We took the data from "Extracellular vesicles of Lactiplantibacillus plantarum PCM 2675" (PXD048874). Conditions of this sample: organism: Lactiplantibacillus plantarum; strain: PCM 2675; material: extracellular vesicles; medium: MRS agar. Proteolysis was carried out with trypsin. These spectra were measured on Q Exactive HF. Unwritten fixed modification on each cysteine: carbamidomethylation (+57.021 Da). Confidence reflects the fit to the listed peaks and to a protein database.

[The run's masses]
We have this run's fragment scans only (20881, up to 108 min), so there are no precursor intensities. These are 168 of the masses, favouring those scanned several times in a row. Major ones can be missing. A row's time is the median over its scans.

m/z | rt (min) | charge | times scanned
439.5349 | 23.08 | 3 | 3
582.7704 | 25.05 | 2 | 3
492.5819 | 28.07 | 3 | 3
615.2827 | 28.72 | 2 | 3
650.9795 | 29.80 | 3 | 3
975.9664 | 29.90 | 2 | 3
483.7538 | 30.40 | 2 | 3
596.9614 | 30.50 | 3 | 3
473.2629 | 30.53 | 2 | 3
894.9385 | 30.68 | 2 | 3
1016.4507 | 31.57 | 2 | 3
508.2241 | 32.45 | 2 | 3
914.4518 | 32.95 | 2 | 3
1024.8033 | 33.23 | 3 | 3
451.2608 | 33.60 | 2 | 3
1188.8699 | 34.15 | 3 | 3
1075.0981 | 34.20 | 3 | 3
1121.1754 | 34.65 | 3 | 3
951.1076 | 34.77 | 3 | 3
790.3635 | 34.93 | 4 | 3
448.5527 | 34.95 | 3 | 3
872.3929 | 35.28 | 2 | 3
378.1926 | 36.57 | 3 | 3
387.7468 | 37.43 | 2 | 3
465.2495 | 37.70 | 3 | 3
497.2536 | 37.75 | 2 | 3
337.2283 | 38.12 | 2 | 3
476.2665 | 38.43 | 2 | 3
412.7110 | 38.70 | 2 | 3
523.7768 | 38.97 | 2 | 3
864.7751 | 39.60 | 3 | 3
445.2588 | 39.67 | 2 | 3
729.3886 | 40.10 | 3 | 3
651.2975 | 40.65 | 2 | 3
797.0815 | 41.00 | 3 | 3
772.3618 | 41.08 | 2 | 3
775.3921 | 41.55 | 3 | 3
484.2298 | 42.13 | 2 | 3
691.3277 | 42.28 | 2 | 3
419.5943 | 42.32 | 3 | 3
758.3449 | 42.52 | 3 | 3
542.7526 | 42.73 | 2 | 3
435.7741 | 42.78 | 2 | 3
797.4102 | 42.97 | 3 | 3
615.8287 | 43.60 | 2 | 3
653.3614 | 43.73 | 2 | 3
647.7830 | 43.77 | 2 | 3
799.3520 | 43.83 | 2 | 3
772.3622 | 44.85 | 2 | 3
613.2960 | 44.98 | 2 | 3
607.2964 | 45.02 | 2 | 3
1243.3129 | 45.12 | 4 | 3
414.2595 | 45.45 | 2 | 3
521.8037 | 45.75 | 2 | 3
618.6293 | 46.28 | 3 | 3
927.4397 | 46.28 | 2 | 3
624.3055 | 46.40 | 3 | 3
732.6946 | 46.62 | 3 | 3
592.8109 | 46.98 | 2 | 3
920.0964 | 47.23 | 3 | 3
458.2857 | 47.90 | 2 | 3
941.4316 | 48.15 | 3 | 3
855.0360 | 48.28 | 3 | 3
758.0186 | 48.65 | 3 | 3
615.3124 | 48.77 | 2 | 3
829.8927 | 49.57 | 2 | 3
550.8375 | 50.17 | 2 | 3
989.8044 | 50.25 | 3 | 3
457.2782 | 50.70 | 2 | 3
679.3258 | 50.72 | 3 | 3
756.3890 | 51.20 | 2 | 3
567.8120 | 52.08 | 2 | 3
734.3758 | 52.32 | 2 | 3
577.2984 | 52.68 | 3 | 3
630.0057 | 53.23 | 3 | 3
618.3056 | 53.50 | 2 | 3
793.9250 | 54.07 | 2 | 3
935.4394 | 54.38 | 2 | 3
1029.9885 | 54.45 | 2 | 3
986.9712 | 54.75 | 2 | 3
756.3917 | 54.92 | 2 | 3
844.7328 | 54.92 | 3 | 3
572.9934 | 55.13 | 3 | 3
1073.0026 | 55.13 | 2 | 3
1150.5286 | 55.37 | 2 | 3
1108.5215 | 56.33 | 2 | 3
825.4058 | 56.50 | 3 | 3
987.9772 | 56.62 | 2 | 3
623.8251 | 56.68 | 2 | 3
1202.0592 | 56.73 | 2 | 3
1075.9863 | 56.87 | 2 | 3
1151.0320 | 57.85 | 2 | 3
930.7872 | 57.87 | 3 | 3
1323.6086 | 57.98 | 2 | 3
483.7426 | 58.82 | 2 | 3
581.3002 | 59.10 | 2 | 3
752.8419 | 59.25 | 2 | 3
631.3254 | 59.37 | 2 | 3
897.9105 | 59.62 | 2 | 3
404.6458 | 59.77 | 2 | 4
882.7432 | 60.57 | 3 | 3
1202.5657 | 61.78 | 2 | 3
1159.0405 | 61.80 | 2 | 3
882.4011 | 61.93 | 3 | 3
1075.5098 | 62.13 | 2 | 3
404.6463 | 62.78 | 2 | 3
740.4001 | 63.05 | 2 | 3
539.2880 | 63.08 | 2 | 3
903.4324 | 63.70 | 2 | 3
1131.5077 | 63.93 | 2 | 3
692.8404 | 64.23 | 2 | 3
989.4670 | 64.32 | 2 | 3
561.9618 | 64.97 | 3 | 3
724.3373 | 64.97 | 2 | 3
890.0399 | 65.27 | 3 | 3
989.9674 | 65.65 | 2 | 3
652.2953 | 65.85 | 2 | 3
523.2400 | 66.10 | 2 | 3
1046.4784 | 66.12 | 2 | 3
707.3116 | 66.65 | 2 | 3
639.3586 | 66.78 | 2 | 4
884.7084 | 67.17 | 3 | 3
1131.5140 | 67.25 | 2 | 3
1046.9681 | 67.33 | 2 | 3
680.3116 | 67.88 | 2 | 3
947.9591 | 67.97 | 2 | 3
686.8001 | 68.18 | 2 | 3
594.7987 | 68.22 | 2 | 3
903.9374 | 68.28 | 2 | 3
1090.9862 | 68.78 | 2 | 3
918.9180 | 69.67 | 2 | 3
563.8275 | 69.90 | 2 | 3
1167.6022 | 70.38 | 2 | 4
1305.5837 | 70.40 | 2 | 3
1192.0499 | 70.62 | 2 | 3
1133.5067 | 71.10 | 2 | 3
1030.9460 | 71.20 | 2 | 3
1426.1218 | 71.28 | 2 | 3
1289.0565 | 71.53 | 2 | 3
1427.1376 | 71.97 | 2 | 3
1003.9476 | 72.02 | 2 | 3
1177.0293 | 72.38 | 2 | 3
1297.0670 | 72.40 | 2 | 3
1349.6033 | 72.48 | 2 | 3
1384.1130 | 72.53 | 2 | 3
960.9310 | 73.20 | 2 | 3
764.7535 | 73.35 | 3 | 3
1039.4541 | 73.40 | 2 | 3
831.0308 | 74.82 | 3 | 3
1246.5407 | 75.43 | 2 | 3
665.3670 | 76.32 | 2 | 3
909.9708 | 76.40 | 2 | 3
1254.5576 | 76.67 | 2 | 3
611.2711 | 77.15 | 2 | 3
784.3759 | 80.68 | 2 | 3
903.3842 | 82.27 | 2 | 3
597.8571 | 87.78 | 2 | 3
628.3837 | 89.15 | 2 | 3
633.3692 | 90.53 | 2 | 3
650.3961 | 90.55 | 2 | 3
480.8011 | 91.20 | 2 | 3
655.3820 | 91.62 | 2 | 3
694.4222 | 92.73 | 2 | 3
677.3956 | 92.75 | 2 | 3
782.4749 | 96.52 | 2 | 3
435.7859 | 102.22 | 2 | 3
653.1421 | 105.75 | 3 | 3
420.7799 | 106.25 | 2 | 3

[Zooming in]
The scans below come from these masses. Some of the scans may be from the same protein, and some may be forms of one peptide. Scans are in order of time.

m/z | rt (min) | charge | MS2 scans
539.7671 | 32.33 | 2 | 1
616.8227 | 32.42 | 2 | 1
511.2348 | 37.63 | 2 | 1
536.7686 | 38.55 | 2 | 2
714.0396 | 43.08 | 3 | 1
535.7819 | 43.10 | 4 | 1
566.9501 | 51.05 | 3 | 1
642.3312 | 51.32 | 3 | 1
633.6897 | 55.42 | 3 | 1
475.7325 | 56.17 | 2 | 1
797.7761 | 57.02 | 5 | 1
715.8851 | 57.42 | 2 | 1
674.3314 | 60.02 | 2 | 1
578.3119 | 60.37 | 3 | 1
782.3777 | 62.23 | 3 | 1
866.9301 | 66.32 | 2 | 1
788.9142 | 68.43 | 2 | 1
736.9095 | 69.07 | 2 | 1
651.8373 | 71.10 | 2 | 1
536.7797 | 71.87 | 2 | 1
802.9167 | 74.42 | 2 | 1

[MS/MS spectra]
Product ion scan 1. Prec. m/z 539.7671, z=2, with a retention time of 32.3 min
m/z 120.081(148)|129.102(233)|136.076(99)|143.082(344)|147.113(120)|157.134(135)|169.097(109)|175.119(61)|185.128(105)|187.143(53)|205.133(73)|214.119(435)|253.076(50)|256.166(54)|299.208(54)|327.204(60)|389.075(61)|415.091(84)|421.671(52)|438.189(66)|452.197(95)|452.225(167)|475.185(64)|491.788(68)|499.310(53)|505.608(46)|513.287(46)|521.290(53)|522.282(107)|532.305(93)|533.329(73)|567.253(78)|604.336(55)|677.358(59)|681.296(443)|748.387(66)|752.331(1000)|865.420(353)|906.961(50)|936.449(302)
Candidate: AAALANDNYR
Chance of being right: 0.99
Ions assigned:
136.076  imm(Y)
143.082  b2+
157.134  internal-AL-CO
175.119  y1+
185.128  internal-AL
214.119  b3+
256.166  internal-AAL
299.208  a4+
327.204  b4+
452.225  y3+
567.253  y4+
681.296  y5+
752.331  y6+
865.420  y7+
936.449  y8+

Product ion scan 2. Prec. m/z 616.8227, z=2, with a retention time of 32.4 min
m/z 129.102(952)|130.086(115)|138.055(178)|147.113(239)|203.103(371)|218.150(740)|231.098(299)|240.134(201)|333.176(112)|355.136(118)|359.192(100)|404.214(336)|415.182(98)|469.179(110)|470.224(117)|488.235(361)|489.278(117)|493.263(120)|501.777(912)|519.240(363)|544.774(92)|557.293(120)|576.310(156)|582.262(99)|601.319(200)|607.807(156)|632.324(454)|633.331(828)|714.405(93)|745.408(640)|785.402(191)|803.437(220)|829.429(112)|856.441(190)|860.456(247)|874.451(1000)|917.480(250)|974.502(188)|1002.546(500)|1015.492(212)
Candidate: TEKELIDADAK
Chance of being right: 0.99
Ions assigned:
129.102  y1-H2O+
130.086  y1-NH3+
147.113  y1+
203.103  a2+
218.150  y2+
231.098  b2+
333.176  y3+
359.192  b3+
404.214  y4+
415.182  internal-IDAD
470.224  b4-H2O+
488.235  b4+
493.263  y9-NH3++
501.777  y9++
519.240  y5+
557.293  y10-H2O++
601.319  b5+
632.324  y6+
714.405  b6+
745.408  y7+
829.429  b7+
856.441  y8-H2O+
874.451  y8+
1002.546  y9+
1015.492  b9+

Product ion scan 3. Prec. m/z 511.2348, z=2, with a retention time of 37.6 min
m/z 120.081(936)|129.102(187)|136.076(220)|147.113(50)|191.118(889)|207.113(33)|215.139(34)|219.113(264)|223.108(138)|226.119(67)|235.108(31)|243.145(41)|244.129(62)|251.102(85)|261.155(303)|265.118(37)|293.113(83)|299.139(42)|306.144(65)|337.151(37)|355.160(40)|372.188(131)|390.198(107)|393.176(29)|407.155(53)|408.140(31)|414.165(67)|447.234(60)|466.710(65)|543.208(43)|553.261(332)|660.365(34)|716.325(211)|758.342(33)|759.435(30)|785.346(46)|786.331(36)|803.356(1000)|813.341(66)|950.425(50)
Candidate: AFSYYENK
Chance of being right: 0.99
Ions assigned:
120.081  imm(F)
129.102  y1-H2O+
136.076  imm(Y)
147.113  y1+
191.118  a2+
207.113  internal-FS-CO
219.113  b2+
223.108  internal-SY-CO
235.108  internal-FS
243.145  y2-H2O+
244.129  y2-NH3+
251.102  internal-SY
261.155  y2+
265.118  internal-YE-CO
293.113  internal-YE
306.144  b3+
372.188  y3-H2O+
390.198  y3+
393.176  y6-H2O++
407.155  internal-YEN
414.165  internal-SYY
466.710  y7-H2O++
543.208  internal-SYYE
553.261  y4+
716.325  y5+
785.346  y6-H2O+
786.331  y6-NH3+
803.356  y6+
950.425  y7+

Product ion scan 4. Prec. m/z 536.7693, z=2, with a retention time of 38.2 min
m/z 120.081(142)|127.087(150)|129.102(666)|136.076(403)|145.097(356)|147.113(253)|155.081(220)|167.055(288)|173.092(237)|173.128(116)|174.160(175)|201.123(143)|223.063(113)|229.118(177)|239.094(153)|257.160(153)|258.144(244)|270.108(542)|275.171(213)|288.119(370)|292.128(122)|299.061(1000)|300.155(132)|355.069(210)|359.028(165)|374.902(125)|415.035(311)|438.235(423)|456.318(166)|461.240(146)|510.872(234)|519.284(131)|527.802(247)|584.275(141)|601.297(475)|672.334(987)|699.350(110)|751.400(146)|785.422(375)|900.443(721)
Candidate: ATDLAYYQK
Chance of being right: 0.99
Ions assigned:
129.102  y1-H2O+
136.076  imm(Y)
145.097  a2+
147.113  y1+
155.081  b2-H2O+
173.092  b2+
201.123  internal-DL-CO
229.118  internal-DL
257.160  y2-H2O+
258.144  y2-NH3+
270.108  b3-H2O+
275.171  y2+
288.119  b3+
292.128  internal-YQ
300.155  internal-DLA
438.235  y3+
584.275  y4-NH3+
601.297  y4+
672.334  y5+
785.422  y6+
900.443  y7+

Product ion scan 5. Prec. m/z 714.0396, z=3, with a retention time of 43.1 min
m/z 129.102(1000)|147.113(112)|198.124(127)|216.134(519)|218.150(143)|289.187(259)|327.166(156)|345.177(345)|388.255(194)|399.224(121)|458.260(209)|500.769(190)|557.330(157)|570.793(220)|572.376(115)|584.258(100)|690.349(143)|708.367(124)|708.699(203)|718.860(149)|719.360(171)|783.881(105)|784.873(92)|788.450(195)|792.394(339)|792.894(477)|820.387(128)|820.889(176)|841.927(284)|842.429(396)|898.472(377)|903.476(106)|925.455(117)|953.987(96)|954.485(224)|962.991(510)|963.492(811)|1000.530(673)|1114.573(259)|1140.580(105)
Candidate: SKELVFGHQNPDTDAIVAAK
Chance of being right: 0.99
Ions assigned:
129.102  y1-H2O+
147.113  y1+
198.124  b2-H2O+
216.134  b2+
218.150  y2+
289.187  y3+
327.166  b3-H2O+
345.177  b3+
388.255  y4+
399.224  internal-DAIV
458.260  b4+
500.769  y10++
557.330  b5+
570.793  b10++
572.376  y6+
690.349  y13++
708.367  precursor-NH3+++
708.699  precursor-NH3+++ isotope
718.860  y14++
719.360  y14++ isotope
783.881  y15-NH3++
784.873  b14++
788.450  y8+
792.394  y15++
792.894  y15++ isotope
820.387  b15++
820.889  b15++ isotope
841.927  y16++
842.429  y16++ isotope
898.472  b8+
903.476  y9+
953.987  y18-H2O++
954.485  y18-NH3++
962.991  y18++
963.492  y18++ isotope
1000.530  y10+
1114.573  y11+
1140.580  b10+

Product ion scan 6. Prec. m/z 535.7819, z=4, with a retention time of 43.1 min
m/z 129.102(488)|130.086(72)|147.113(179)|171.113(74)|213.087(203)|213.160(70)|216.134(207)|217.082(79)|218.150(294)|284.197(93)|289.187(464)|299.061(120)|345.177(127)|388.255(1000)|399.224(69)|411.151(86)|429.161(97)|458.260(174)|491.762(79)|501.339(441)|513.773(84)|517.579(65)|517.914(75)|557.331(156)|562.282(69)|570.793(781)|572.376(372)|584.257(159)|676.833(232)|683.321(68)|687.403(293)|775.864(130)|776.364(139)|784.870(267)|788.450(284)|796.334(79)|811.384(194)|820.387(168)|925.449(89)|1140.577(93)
Same neutral mass as scan 5, in a different charge state and at about the same time. Shared peaks include that scan's b14++, b15++, y1+, y2+, y3+, y4+, y6+ and y8+.
Candidate: SKELVFGHQNPDTDAIVAAK
Chance of being right: 0.99
Ions assigned:
129.102  y1-H2O+
130.086  y1-NH3+
147.113  y1+
171.113  internal-VA
213.087  internal-PD
213.160  internal-LV
216.134  b2+
217.082  internal-DT
218.150  y2+
284.197  internal-AIV
289.187  y3+
345.177  b3+
388.255  y4+
399.224  internal-DAIV
429.161  internal-PDTD
458.260  b4+
491.762  y10-H2O++
501.339  y5+
513.773  b9++
557.331  b5+
562.282  b10-NH3++
570.793  b10++
572.376  y6+
676.833  b12++
687.403  y7+
775.864  b14-H2O++
776.364  b14-NH3++
784.870  b14++
788.450  y8+
811.384  b15-H2O++
820.387  b15++
1140.577  b10+

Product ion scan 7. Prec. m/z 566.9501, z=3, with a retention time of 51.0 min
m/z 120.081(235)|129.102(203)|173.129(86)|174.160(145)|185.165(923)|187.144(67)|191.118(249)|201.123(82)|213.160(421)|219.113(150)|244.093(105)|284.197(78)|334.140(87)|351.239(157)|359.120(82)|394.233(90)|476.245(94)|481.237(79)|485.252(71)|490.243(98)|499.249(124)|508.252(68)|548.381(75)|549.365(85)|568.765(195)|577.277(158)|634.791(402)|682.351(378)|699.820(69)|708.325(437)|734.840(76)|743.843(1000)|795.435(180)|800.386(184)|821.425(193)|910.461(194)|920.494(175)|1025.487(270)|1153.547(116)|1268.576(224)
Candidate: VLAFDQDDIDTYRK
Chance of being right: 0.99
Ions assigned:
120.081  imm(F)
129.102  y1-H2O+
185.165  a2+
191.118  internal-AF-CO
213.160  b2+
219.113  internal-AF
244.093  internal-DQ
284.197  b3+
334.140  internal-AFD
359.120  internal-DQD
568.765  y9-NH3++
577.277  y9++
634.791  y10++
682.351  y5+
708.325  y11++
734.840  y12-H2O++
743.843  y12++
795.435  y6+
800.386  y13++
910.461  y7+
1025.487  y8+
1153.547  y9+
1268.576  y10+

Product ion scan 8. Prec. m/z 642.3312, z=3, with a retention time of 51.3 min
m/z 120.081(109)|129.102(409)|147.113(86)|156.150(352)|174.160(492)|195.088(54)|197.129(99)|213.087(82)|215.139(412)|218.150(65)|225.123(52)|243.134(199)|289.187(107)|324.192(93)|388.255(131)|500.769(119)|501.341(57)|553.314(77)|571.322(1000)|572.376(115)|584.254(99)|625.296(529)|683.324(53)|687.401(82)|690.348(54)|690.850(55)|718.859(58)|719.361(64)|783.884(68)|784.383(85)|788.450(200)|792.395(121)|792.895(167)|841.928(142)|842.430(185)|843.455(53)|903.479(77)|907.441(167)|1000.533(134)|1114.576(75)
Compared with scan 5, the neutral mass is about 215.13 Da lighter. Shared peaks include that scan's y9+, y10+, y10++, y11+, y13++, y14++, y15++ and y16++. Moved by the same mass: that scan's b4+ to 243.134 (b2+ here).
Candidate: ELVFGHQNPDTDAIVAAK
Chance of being right: 0.99
Ions assigned:
120.081  imm(F)
129.102  y1-H2O+
147.113  y1+
195.088  internal-GH
213.087  internal-PD
215.139  a2+
218.150  y2+
225.123  b2-H2O+
243.134  b2+
289.187  y3+
324.192  b3-H2O+
388.255  y4+
500.769  y10++
501.341  y5+
572.376  y6+
687.401  y7+
690.348  y13++
690.850  y13++ isotope
718.859  y14++
719.361  y14++ isotope
783.884  y15-NH3++
784.383  y15-NH3++ isotope
788.450  y8+
792.395  y15++
792.895  y15++ isotope
841.928  y16++
842.430  y16++ isotope
903.479  y9+
907.441  b8-H2O+
1000.533  y10+
1114.576  y11+

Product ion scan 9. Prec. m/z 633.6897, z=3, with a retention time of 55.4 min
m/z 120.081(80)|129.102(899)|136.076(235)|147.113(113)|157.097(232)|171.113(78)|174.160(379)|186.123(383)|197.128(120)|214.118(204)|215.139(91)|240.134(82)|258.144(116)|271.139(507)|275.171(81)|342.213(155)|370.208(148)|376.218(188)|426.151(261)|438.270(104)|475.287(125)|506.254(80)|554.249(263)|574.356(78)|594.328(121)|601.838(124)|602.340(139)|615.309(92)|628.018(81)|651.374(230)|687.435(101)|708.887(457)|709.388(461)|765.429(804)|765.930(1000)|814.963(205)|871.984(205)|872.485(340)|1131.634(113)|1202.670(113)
Candidate: GVNVLDVANSDKLVVTQK
Chance of being right: 0.99
Ions assigned:
129.102  a2+
147.113  y1+
157.097  b2+
171.113  internal-VA
186.123  internal-VN-CO
214.118  internal-VN
258.144  y2-NH3+
271.139  b3+
275.171  y2+
342.213  a4+
370.208  b4+
376.218  y3+
475.287  y4+
574.356  y5+
601.838  y11++
602.340  y11++ isotope
628.018  precursor-NH3+++
651.374  y12++
687.435  y6+
708.887  y13++
709.388  y13++ isotope
765.429  y14++
765.930  y14++ isotope
814.963  y15++
871.984  y16++
872.485  y16++ isotope
1131.634  y10+
1202.670  y11+

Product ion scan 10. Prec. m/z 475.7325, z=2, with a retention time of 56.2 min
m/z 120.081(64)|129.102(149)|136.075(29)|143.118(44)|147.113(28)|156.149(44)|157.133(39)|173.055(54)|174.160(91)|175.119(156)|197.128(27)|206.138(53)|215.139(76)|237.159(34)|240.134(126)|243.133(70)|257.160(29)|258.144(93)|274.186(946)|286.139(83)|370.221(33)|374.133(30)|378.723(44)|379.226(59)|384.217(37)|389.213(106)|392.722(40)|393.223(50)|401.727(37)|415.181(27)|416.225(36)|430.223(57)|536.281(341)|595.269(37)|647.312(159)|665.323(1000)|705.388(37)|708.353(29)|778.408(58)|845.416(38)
Candidate: DGIEFDVR
Chance of being right: 0.99
Ions assigned:
120.081  imm(F)
173.055  b2+
175.119  y1+
215.139  internal-IE-CO
243.133  internal-IE
257.160  y2-NH3+
258.144  a3+
274.186  y2+
286.139  b3+
389.213  y3+
415.181  b4+
536.281  y4+
647.312  y5-H2O+
665.323  y5+
778.408  y6+

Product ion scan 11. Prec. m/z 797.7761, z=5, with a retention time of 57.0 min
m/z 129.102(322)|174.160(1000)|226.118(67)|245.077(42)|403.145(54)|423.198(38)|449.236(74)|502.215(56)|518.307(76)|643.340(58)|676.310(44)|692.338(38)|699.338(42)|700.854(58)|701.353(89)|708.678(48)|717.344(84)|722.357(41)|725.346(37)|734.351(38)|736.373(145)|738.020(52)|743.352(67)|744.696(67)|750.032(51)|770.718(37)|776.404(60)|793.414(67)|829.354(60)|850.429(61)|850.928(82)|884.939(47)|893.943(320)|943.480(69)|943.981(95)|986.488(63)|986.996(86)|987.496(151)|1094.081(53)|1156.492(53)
Candidate: ASDEVDSVM(+15.99)LVDHNEPQQSVSDIADVTVSHVVDHHR picked at isotope +2
Chance of being right: 0.85
Ions assigned:
403.145  b4+
449.236  y3+
502.215  b5+
643.340  y11++
692.338  y12-NH3++
700.854  y12++
701.353  y12++ isotope
736.373  y13++
829.354  b15++
850.429  y15++
850.928  y15++ isotope
884.939  y16-H2O++
893.943  y16++
943.480  y17++
943.981  y17++ isotope
986.488  y8+
986.996  y18++
987.496  y18++ isotope

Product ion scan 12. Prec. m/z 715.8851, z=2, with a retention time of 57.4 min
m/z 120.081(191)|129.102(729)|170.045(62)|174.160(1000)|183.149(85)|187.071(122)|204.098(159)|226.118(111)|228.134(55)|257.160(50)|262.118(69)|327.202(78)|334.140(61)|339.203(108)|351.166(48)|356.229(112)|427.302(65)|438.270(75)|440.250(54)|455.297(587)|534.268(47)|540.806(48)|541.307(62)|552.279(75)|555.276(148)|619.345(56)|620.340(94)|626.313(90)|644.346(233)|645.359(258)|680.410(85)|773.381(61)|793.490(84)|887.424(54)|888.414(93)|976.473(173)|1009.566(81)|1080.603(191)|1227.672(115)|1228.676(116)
Candidate: KQVVPQLTDAFNA
Chance of being right: 0.99
Ions assigned:
120.081  imm(F)
187.071  y2-NH3+
204.098  y2+
257.160  b2+
327.202  internal-QVV
334.140  y3-NH3+
339.203  b3-NH3+
351.166  y3+
356.229  b3+
427.302  a4+
438.270  b4-NH3+
440.250  internal-PQLT
455.297  b4+
540.806  b10++
541.307  b10++ isotope
555.276  internal-PQLTD
626.313  internal-PQLTDA
680.410  b6+
793.490  b7+
976.473  y9+
1009.566  b9+
1080.603  b10+
1227.672  b11+
1228.676  b11+ isotope

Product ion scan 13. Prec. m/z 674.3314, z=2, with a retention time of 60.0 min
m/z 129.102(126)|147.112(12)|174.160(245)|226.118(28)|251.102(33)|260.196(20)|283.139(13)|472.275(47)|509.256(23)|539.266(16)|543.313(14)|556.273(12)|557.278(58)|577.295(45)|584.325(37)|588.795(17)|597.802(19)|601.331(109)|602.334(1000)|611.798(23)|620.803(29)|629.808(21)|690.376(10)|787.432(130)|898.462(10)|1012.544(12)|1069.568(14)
Candidate: DYGPQPFAPDLK
Chance of being right: 0.90
Ions assigned:
129.102  y1-H2O+
147.112  y1+
251.102  a2+
260.196  y2+
472.275  y4+
543.313  y5+
690.376  y6+
787.432  y7+
898.462  y8-NH3+
1012.544  y9+
1069.568  y10+

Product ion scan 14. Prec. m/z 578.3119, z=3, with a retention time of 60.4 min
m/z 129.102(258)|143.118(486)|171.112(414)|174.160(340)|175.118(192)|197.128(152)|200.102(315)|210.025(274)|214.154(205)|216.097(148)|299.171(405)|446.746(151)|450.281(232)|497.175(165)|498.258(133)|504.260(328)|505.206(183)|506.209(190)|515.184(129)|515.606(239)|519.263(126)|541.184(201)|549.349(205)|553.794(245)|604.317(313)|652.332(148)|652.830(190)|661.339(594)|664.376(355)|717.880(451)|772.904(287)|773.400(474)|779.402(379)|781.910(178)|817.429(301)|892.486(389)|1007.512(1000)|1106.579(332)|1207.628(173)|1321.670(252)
Candidate: VAQINTVDLDDVFKR
Chance of being right: 0.99
Ions assigned:
143.118  a2+
171.112  b2+
175.118  y1+
200.102  internal-AQ
216.097  internal-NT
299.171  b3+
446.746  y7++
450.281  y3+
504.260  y8++
549.349  y4+
553.794  y9++
604.317  y10++
652.332  y11-H2O++
652.830  y11-NH3++
661.339  y11++
664.376  y5+
717.880  y12++
772.904  y13-H2O++
773.400  y13-NH3++
779.402  y6+
781.910  y13++
817.429  y14++
892.486  y7+
1007.512  y8+
1106.579  y9+
1207.628  y10+
1321.670  y11+

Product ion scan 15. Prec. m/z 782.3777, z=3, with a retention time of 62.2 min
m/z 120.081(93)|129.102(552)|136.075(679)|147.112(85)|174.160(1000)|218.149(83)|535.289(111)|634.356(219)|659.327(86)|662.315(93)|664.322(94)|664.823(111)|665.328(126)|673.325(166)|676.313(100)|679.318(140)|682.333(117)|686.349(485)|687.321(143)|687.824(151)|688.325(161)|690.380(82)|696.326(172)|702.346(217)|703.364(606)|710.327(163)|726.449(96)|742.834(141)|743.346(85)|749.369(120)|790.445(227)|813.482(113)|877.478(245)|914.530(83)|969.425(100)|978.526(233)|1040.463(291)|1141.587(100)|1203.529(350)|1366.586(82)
Candidate: KQTFDFSDAYYTSGVVM(+15.99)AVAK picked at isotope +1
Chance of being right: 0.99
Ions assigned:
120.081  b2-H2O++
129.102  y1-H2O+
136.075  imm(Y)
147.112  y1+
218.149  y2+
535.289  y5+
634.356  y6+
726.449  y8-CH4SO+
790.445  y8+
813.482  y9-CH4SO+
877.478  y9+
914.530  y10-CH4SO+
969.425  b8+
978.526  y10+
1040.463  b9+
1141.587  y11+
1203.529  b10+
1366.586  b11+

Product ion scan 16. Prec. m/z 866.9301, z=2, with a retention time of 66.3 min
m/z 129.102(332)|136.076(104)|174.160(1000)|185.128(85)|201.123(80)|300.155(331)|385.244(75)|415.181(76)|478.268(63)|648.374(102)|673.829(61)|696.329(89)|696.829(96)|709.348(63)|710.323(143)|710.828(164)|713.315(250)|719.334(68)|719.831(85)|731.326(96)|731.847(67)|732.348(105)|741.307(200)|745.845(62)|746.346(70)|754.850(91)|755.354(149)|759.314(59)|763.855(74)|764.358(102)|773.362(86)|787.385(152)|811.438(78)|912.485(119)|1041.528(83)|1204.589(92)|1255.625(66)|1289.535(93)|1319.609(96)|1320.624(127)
Candidate: IADIDYETYGLAM(+15.99)LK picked at isotope +1
Chance of being right: 0.99
Ions assigned:
129.102  y1-H2O+
136.076  imm(Y)
185.128  b2+
300.155  b3+
415.181  internal-ADID
478.268  y4+
648.374  y6+
811.438  y7+
912.485  y8+
1041.528  y9+
1204.589  y10+
1255.625  y11-CH4SO+
1319.609  y11+

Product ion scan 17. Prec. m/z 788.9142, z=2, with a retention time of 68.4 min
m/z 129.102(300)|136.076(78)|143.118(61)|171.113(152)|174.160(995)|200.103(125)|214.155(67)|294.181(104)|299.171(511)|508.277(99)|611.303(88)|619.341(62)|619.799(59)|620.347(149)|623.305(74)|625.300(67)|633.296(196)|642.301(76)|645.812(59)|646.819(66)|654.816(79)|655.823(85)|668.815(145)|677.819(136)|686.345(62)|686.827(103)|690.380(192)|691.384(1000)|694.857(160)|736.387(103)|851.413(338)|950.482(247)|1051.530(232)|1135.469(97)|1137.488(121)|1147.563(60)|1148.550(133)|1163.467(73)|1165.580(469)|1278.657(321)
Relative to scan 14, the neutral mass is about 156.10 Da lighter. The peaks in common include scan 14's b2+ and b3+. Moved by the same mass: that scan's y3+ to 294.181 (y2+ here), y5+ to 508.277 (y4+ here), y6+ to 623.305 (y5+ here), y7+ to 736.387 (y6+ here), y8+ to 851.413 (y7+ here).
Candidate: VAQINTVDLDDVFK
Chance of being right: 0.99
Ions assigned:
129.102  y1-H2O+
143.118  a2+
171.113  b2+
200.103  internal-AQ
294.181  y2+
299.171  b3+
508.277  y4+
623.305  y5+
694.857  y12-H2O++
736.387  y6+
851.413  y7+
950.482  y8+
1051.530  y9+
1147.563  y10-H2O+
1148.550  y10-NH3+
1165.580  y10+
1278.657  y11+

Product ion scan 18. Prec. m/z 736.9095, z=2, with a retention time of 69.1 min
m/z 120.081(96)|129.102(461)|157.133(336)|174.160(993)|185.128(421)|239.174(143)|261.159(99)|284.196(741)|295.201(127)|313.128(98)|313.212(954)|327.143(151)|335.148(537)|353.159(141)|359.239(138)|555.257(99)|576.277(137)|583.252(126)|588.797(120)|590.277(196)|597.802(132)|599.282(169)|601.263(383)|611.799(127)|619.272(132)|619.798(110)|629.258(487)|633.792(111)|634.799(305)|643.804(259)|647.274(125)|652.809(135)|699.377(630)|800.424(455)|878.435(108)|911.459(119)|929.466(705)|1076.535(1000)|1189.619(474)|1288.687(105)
Candidate: ALVLFETPQDALR
Chance of being right: 0.99
Ions assigned:
120.081  imm(F)
157.133  a2+
185.128  b2+
261.159  internal-LF
284.196  b3+
359.239  y3+
699.377  y6+
800.424  y7+
911.459  y8-H2O+
929.466  y8+
1076.535  y9+
1189.619  y10+
1288.687  y11+

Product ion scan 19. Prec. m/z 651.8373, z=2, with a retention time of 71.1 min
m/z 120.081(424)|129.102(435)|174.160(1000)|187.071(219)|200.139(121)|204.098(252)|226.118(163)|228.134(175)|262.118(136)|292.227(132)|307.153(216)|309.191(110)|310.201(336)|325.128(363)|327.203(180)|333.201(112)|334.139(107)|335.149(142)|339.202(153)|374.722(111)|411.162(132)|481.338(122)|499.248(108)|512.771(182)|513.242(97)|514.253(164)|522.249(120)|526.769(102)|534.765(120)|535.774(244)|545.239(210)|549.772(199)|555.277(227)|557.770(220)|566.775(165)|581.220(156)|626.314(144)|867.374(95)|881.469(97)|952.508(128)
Compared with scan 12, the neutral mass is about 128.10 Da lighter. Recurring here: scan 12's y2+. Moved by the same mass: that scan's b3+ to 228.134 (b2+ here), b4+ to 327.203 (b3+ here), b9+ to 881.469 (b8+ here), b10+ to 952.508 (b9+ here).
Candidate: QVVPQLTDAFNA
Chance of being right: 0.90
Ions assigned:
120.081  imm(F)
187.071  y2-NH3+
200.139  a2+
204.098  y2+
228.134  b2+
309.191  b3-H2O+
327.203  b3+
334.139  y3-NH3+
339.202  internal-PQL
555.277  internal-PQLTD
626.314  internal-PQLTDA
881.469  b8+
952.508  b9+

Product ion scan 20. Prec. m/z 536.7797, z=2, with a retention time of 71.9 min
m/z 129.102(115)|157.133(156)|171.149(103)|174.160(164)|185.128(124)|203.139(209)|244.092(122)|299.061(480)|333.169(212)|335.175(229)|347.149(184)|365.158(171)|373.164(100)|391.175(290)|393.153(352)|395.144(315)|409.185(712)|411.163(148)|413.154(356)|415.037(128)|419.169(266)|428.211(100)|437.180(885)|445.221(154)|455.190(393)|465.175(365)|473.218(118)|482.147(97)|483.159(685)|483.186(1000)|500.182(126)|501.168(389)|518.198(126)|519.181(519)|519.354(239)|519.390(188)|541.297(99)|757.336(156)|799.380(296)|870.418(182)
Candidate: ALDQLEEALA
Chance of being right: 0.85
Ions assigned:
157.133  a2+
185.128  b2+
203.139  y2+
428.211  b4+
541.297  b5+
799.380  b7+
870.418  b8+

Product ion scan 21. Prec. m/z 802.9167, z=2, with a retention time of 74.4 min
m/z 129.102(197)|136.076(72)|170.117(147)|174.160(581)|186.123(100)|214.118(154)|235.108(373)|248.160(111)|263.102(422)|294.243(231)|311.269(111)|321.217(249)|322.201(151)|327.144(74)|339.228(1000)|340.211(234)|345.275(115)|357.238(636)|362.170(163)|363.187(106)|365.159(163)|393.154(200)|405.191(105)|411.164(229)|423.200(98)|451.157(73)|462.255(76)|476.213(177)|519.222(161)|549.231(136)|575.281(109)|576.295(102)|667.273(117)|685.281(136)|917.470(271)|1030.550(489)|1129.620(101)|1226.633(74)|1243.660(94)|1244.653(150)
Candidate: DFVNVLNNLNVDTK
Chance of being right: 0.99
Ions assigned:
129.102  y1-H2O+
235.108  a2+
248.160  y2+
263.102  b2+
362.170  b3+
363.187  y3+
462.255  y4+
476.213  b4+
575.281  b5+
576.295  y5+
917.470  y8+
1030.550  y9+
1129.620  y10+
1226.633  y11-NH3+
1243.660  y11+

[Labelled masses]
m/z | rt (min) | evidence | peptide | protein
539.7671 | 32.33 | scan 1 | AAALANDNYR | Uncharacterized protein (Q8KJS2)
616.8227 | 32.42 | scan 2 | TEKELIDADAK | ppaC
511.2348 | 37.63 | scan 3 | AFSYYENK | ppaC
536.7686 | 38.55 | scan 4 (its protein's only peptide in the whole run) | ATDLAYYQK | nrdF (rests on one peptide)
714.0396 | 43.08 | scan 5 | SKELVFGHQNPDTDAIVAAK | ppaC
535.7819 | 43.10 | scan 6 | SKELVFGHQNPDTDAIVAAK | ppaC
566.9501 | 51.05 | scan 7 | VLAFDQDDIDTYRK | PTS system mannose-specific EIIAB component (A0A2I0Z845)
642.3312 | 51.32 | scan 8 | ELVFGHQNPDTDAIVAAK | ppaC
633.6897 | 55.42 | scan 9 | GVNVLDVANSDKLVVTQK | rplD
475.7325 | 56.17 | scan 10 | DGIEFDVR | PTS system mannose-specific EIIAB component (A0A2I0Z845)
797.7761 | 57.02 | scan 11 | ASDEVDSVM(+15.99)LVDHNEPQQSVSDIADVTVSHVVDHHR picked at isotope +2 | ppaC
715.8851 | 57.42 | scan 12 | KQVVPQLTDAFNA | ppaC
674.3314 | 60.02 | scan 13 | DYGPQPFAPDLK | Uncharacterized protein (Q8KJS2)
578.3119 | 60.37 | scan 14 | VAQINTVDLDDVFKR | ppaC
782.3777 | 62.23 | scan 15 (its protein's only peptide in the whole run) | KQTFDFSDAYYTSGVVM(+15.99)AVAK picked at isotope +1 | / Glutamine transport system permease proteinGlnP (A0A0G9F9A6) (rests on one peptide)
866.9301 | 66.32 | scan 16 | IADIDYETYGLAM(+15.99)LK picked at isotope +1 | ppaC
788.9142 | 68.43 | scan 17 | VAQINTVDLDDVFK | ppaC
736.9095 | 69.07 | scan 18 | ALVLFETPQDALR | PTS system mannose-specific EIIAB component (A0A2I0Z845)
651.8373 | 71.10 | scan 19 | QVVPQLTDAFNA | ppaC
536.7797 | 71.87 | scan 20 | ALDQLEEALA | rplD
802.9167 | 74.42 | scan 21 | DFVNVLNNLNVDTK | rplD

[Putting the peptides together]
- Scans 1 and 13: 2 peptides of Uncharacterized protein (Q8KJS2, Lactiplantibacillus plantarum). These scans cover residues 10-31 of its 149 residues.
- Scans 2, 3, 5, 6, 8, 11, 12, 14, 16, 17 and 19: 10 peptides of Probable manganese-dependent inorganic pyrophosphatase (ppaC, Q88W32, Lactiplantibacillus plantarum). These scans cover residues 2-29, 64-99, 172-186, 195-205, 216-230 and 297-309 of its 309 residues.
- Scans 7, 10 and 18: 3 peptides of PTS system mannose-specific EIIAB component (C6Y08_09155, A0A2I0Z845, Lactiplantibacillus pentosus). These scans cover residues 235-247, 275-288 and 292-299 of its 324 residues.
- Scans 9, 20 and 21: 3 peptides of Large ribosomal subunit protein uL4 (rplD, Q88XY5, Lactiplantibacillus plantarum). These scans cover residues 138-151 and 180-207 of its 207 residues.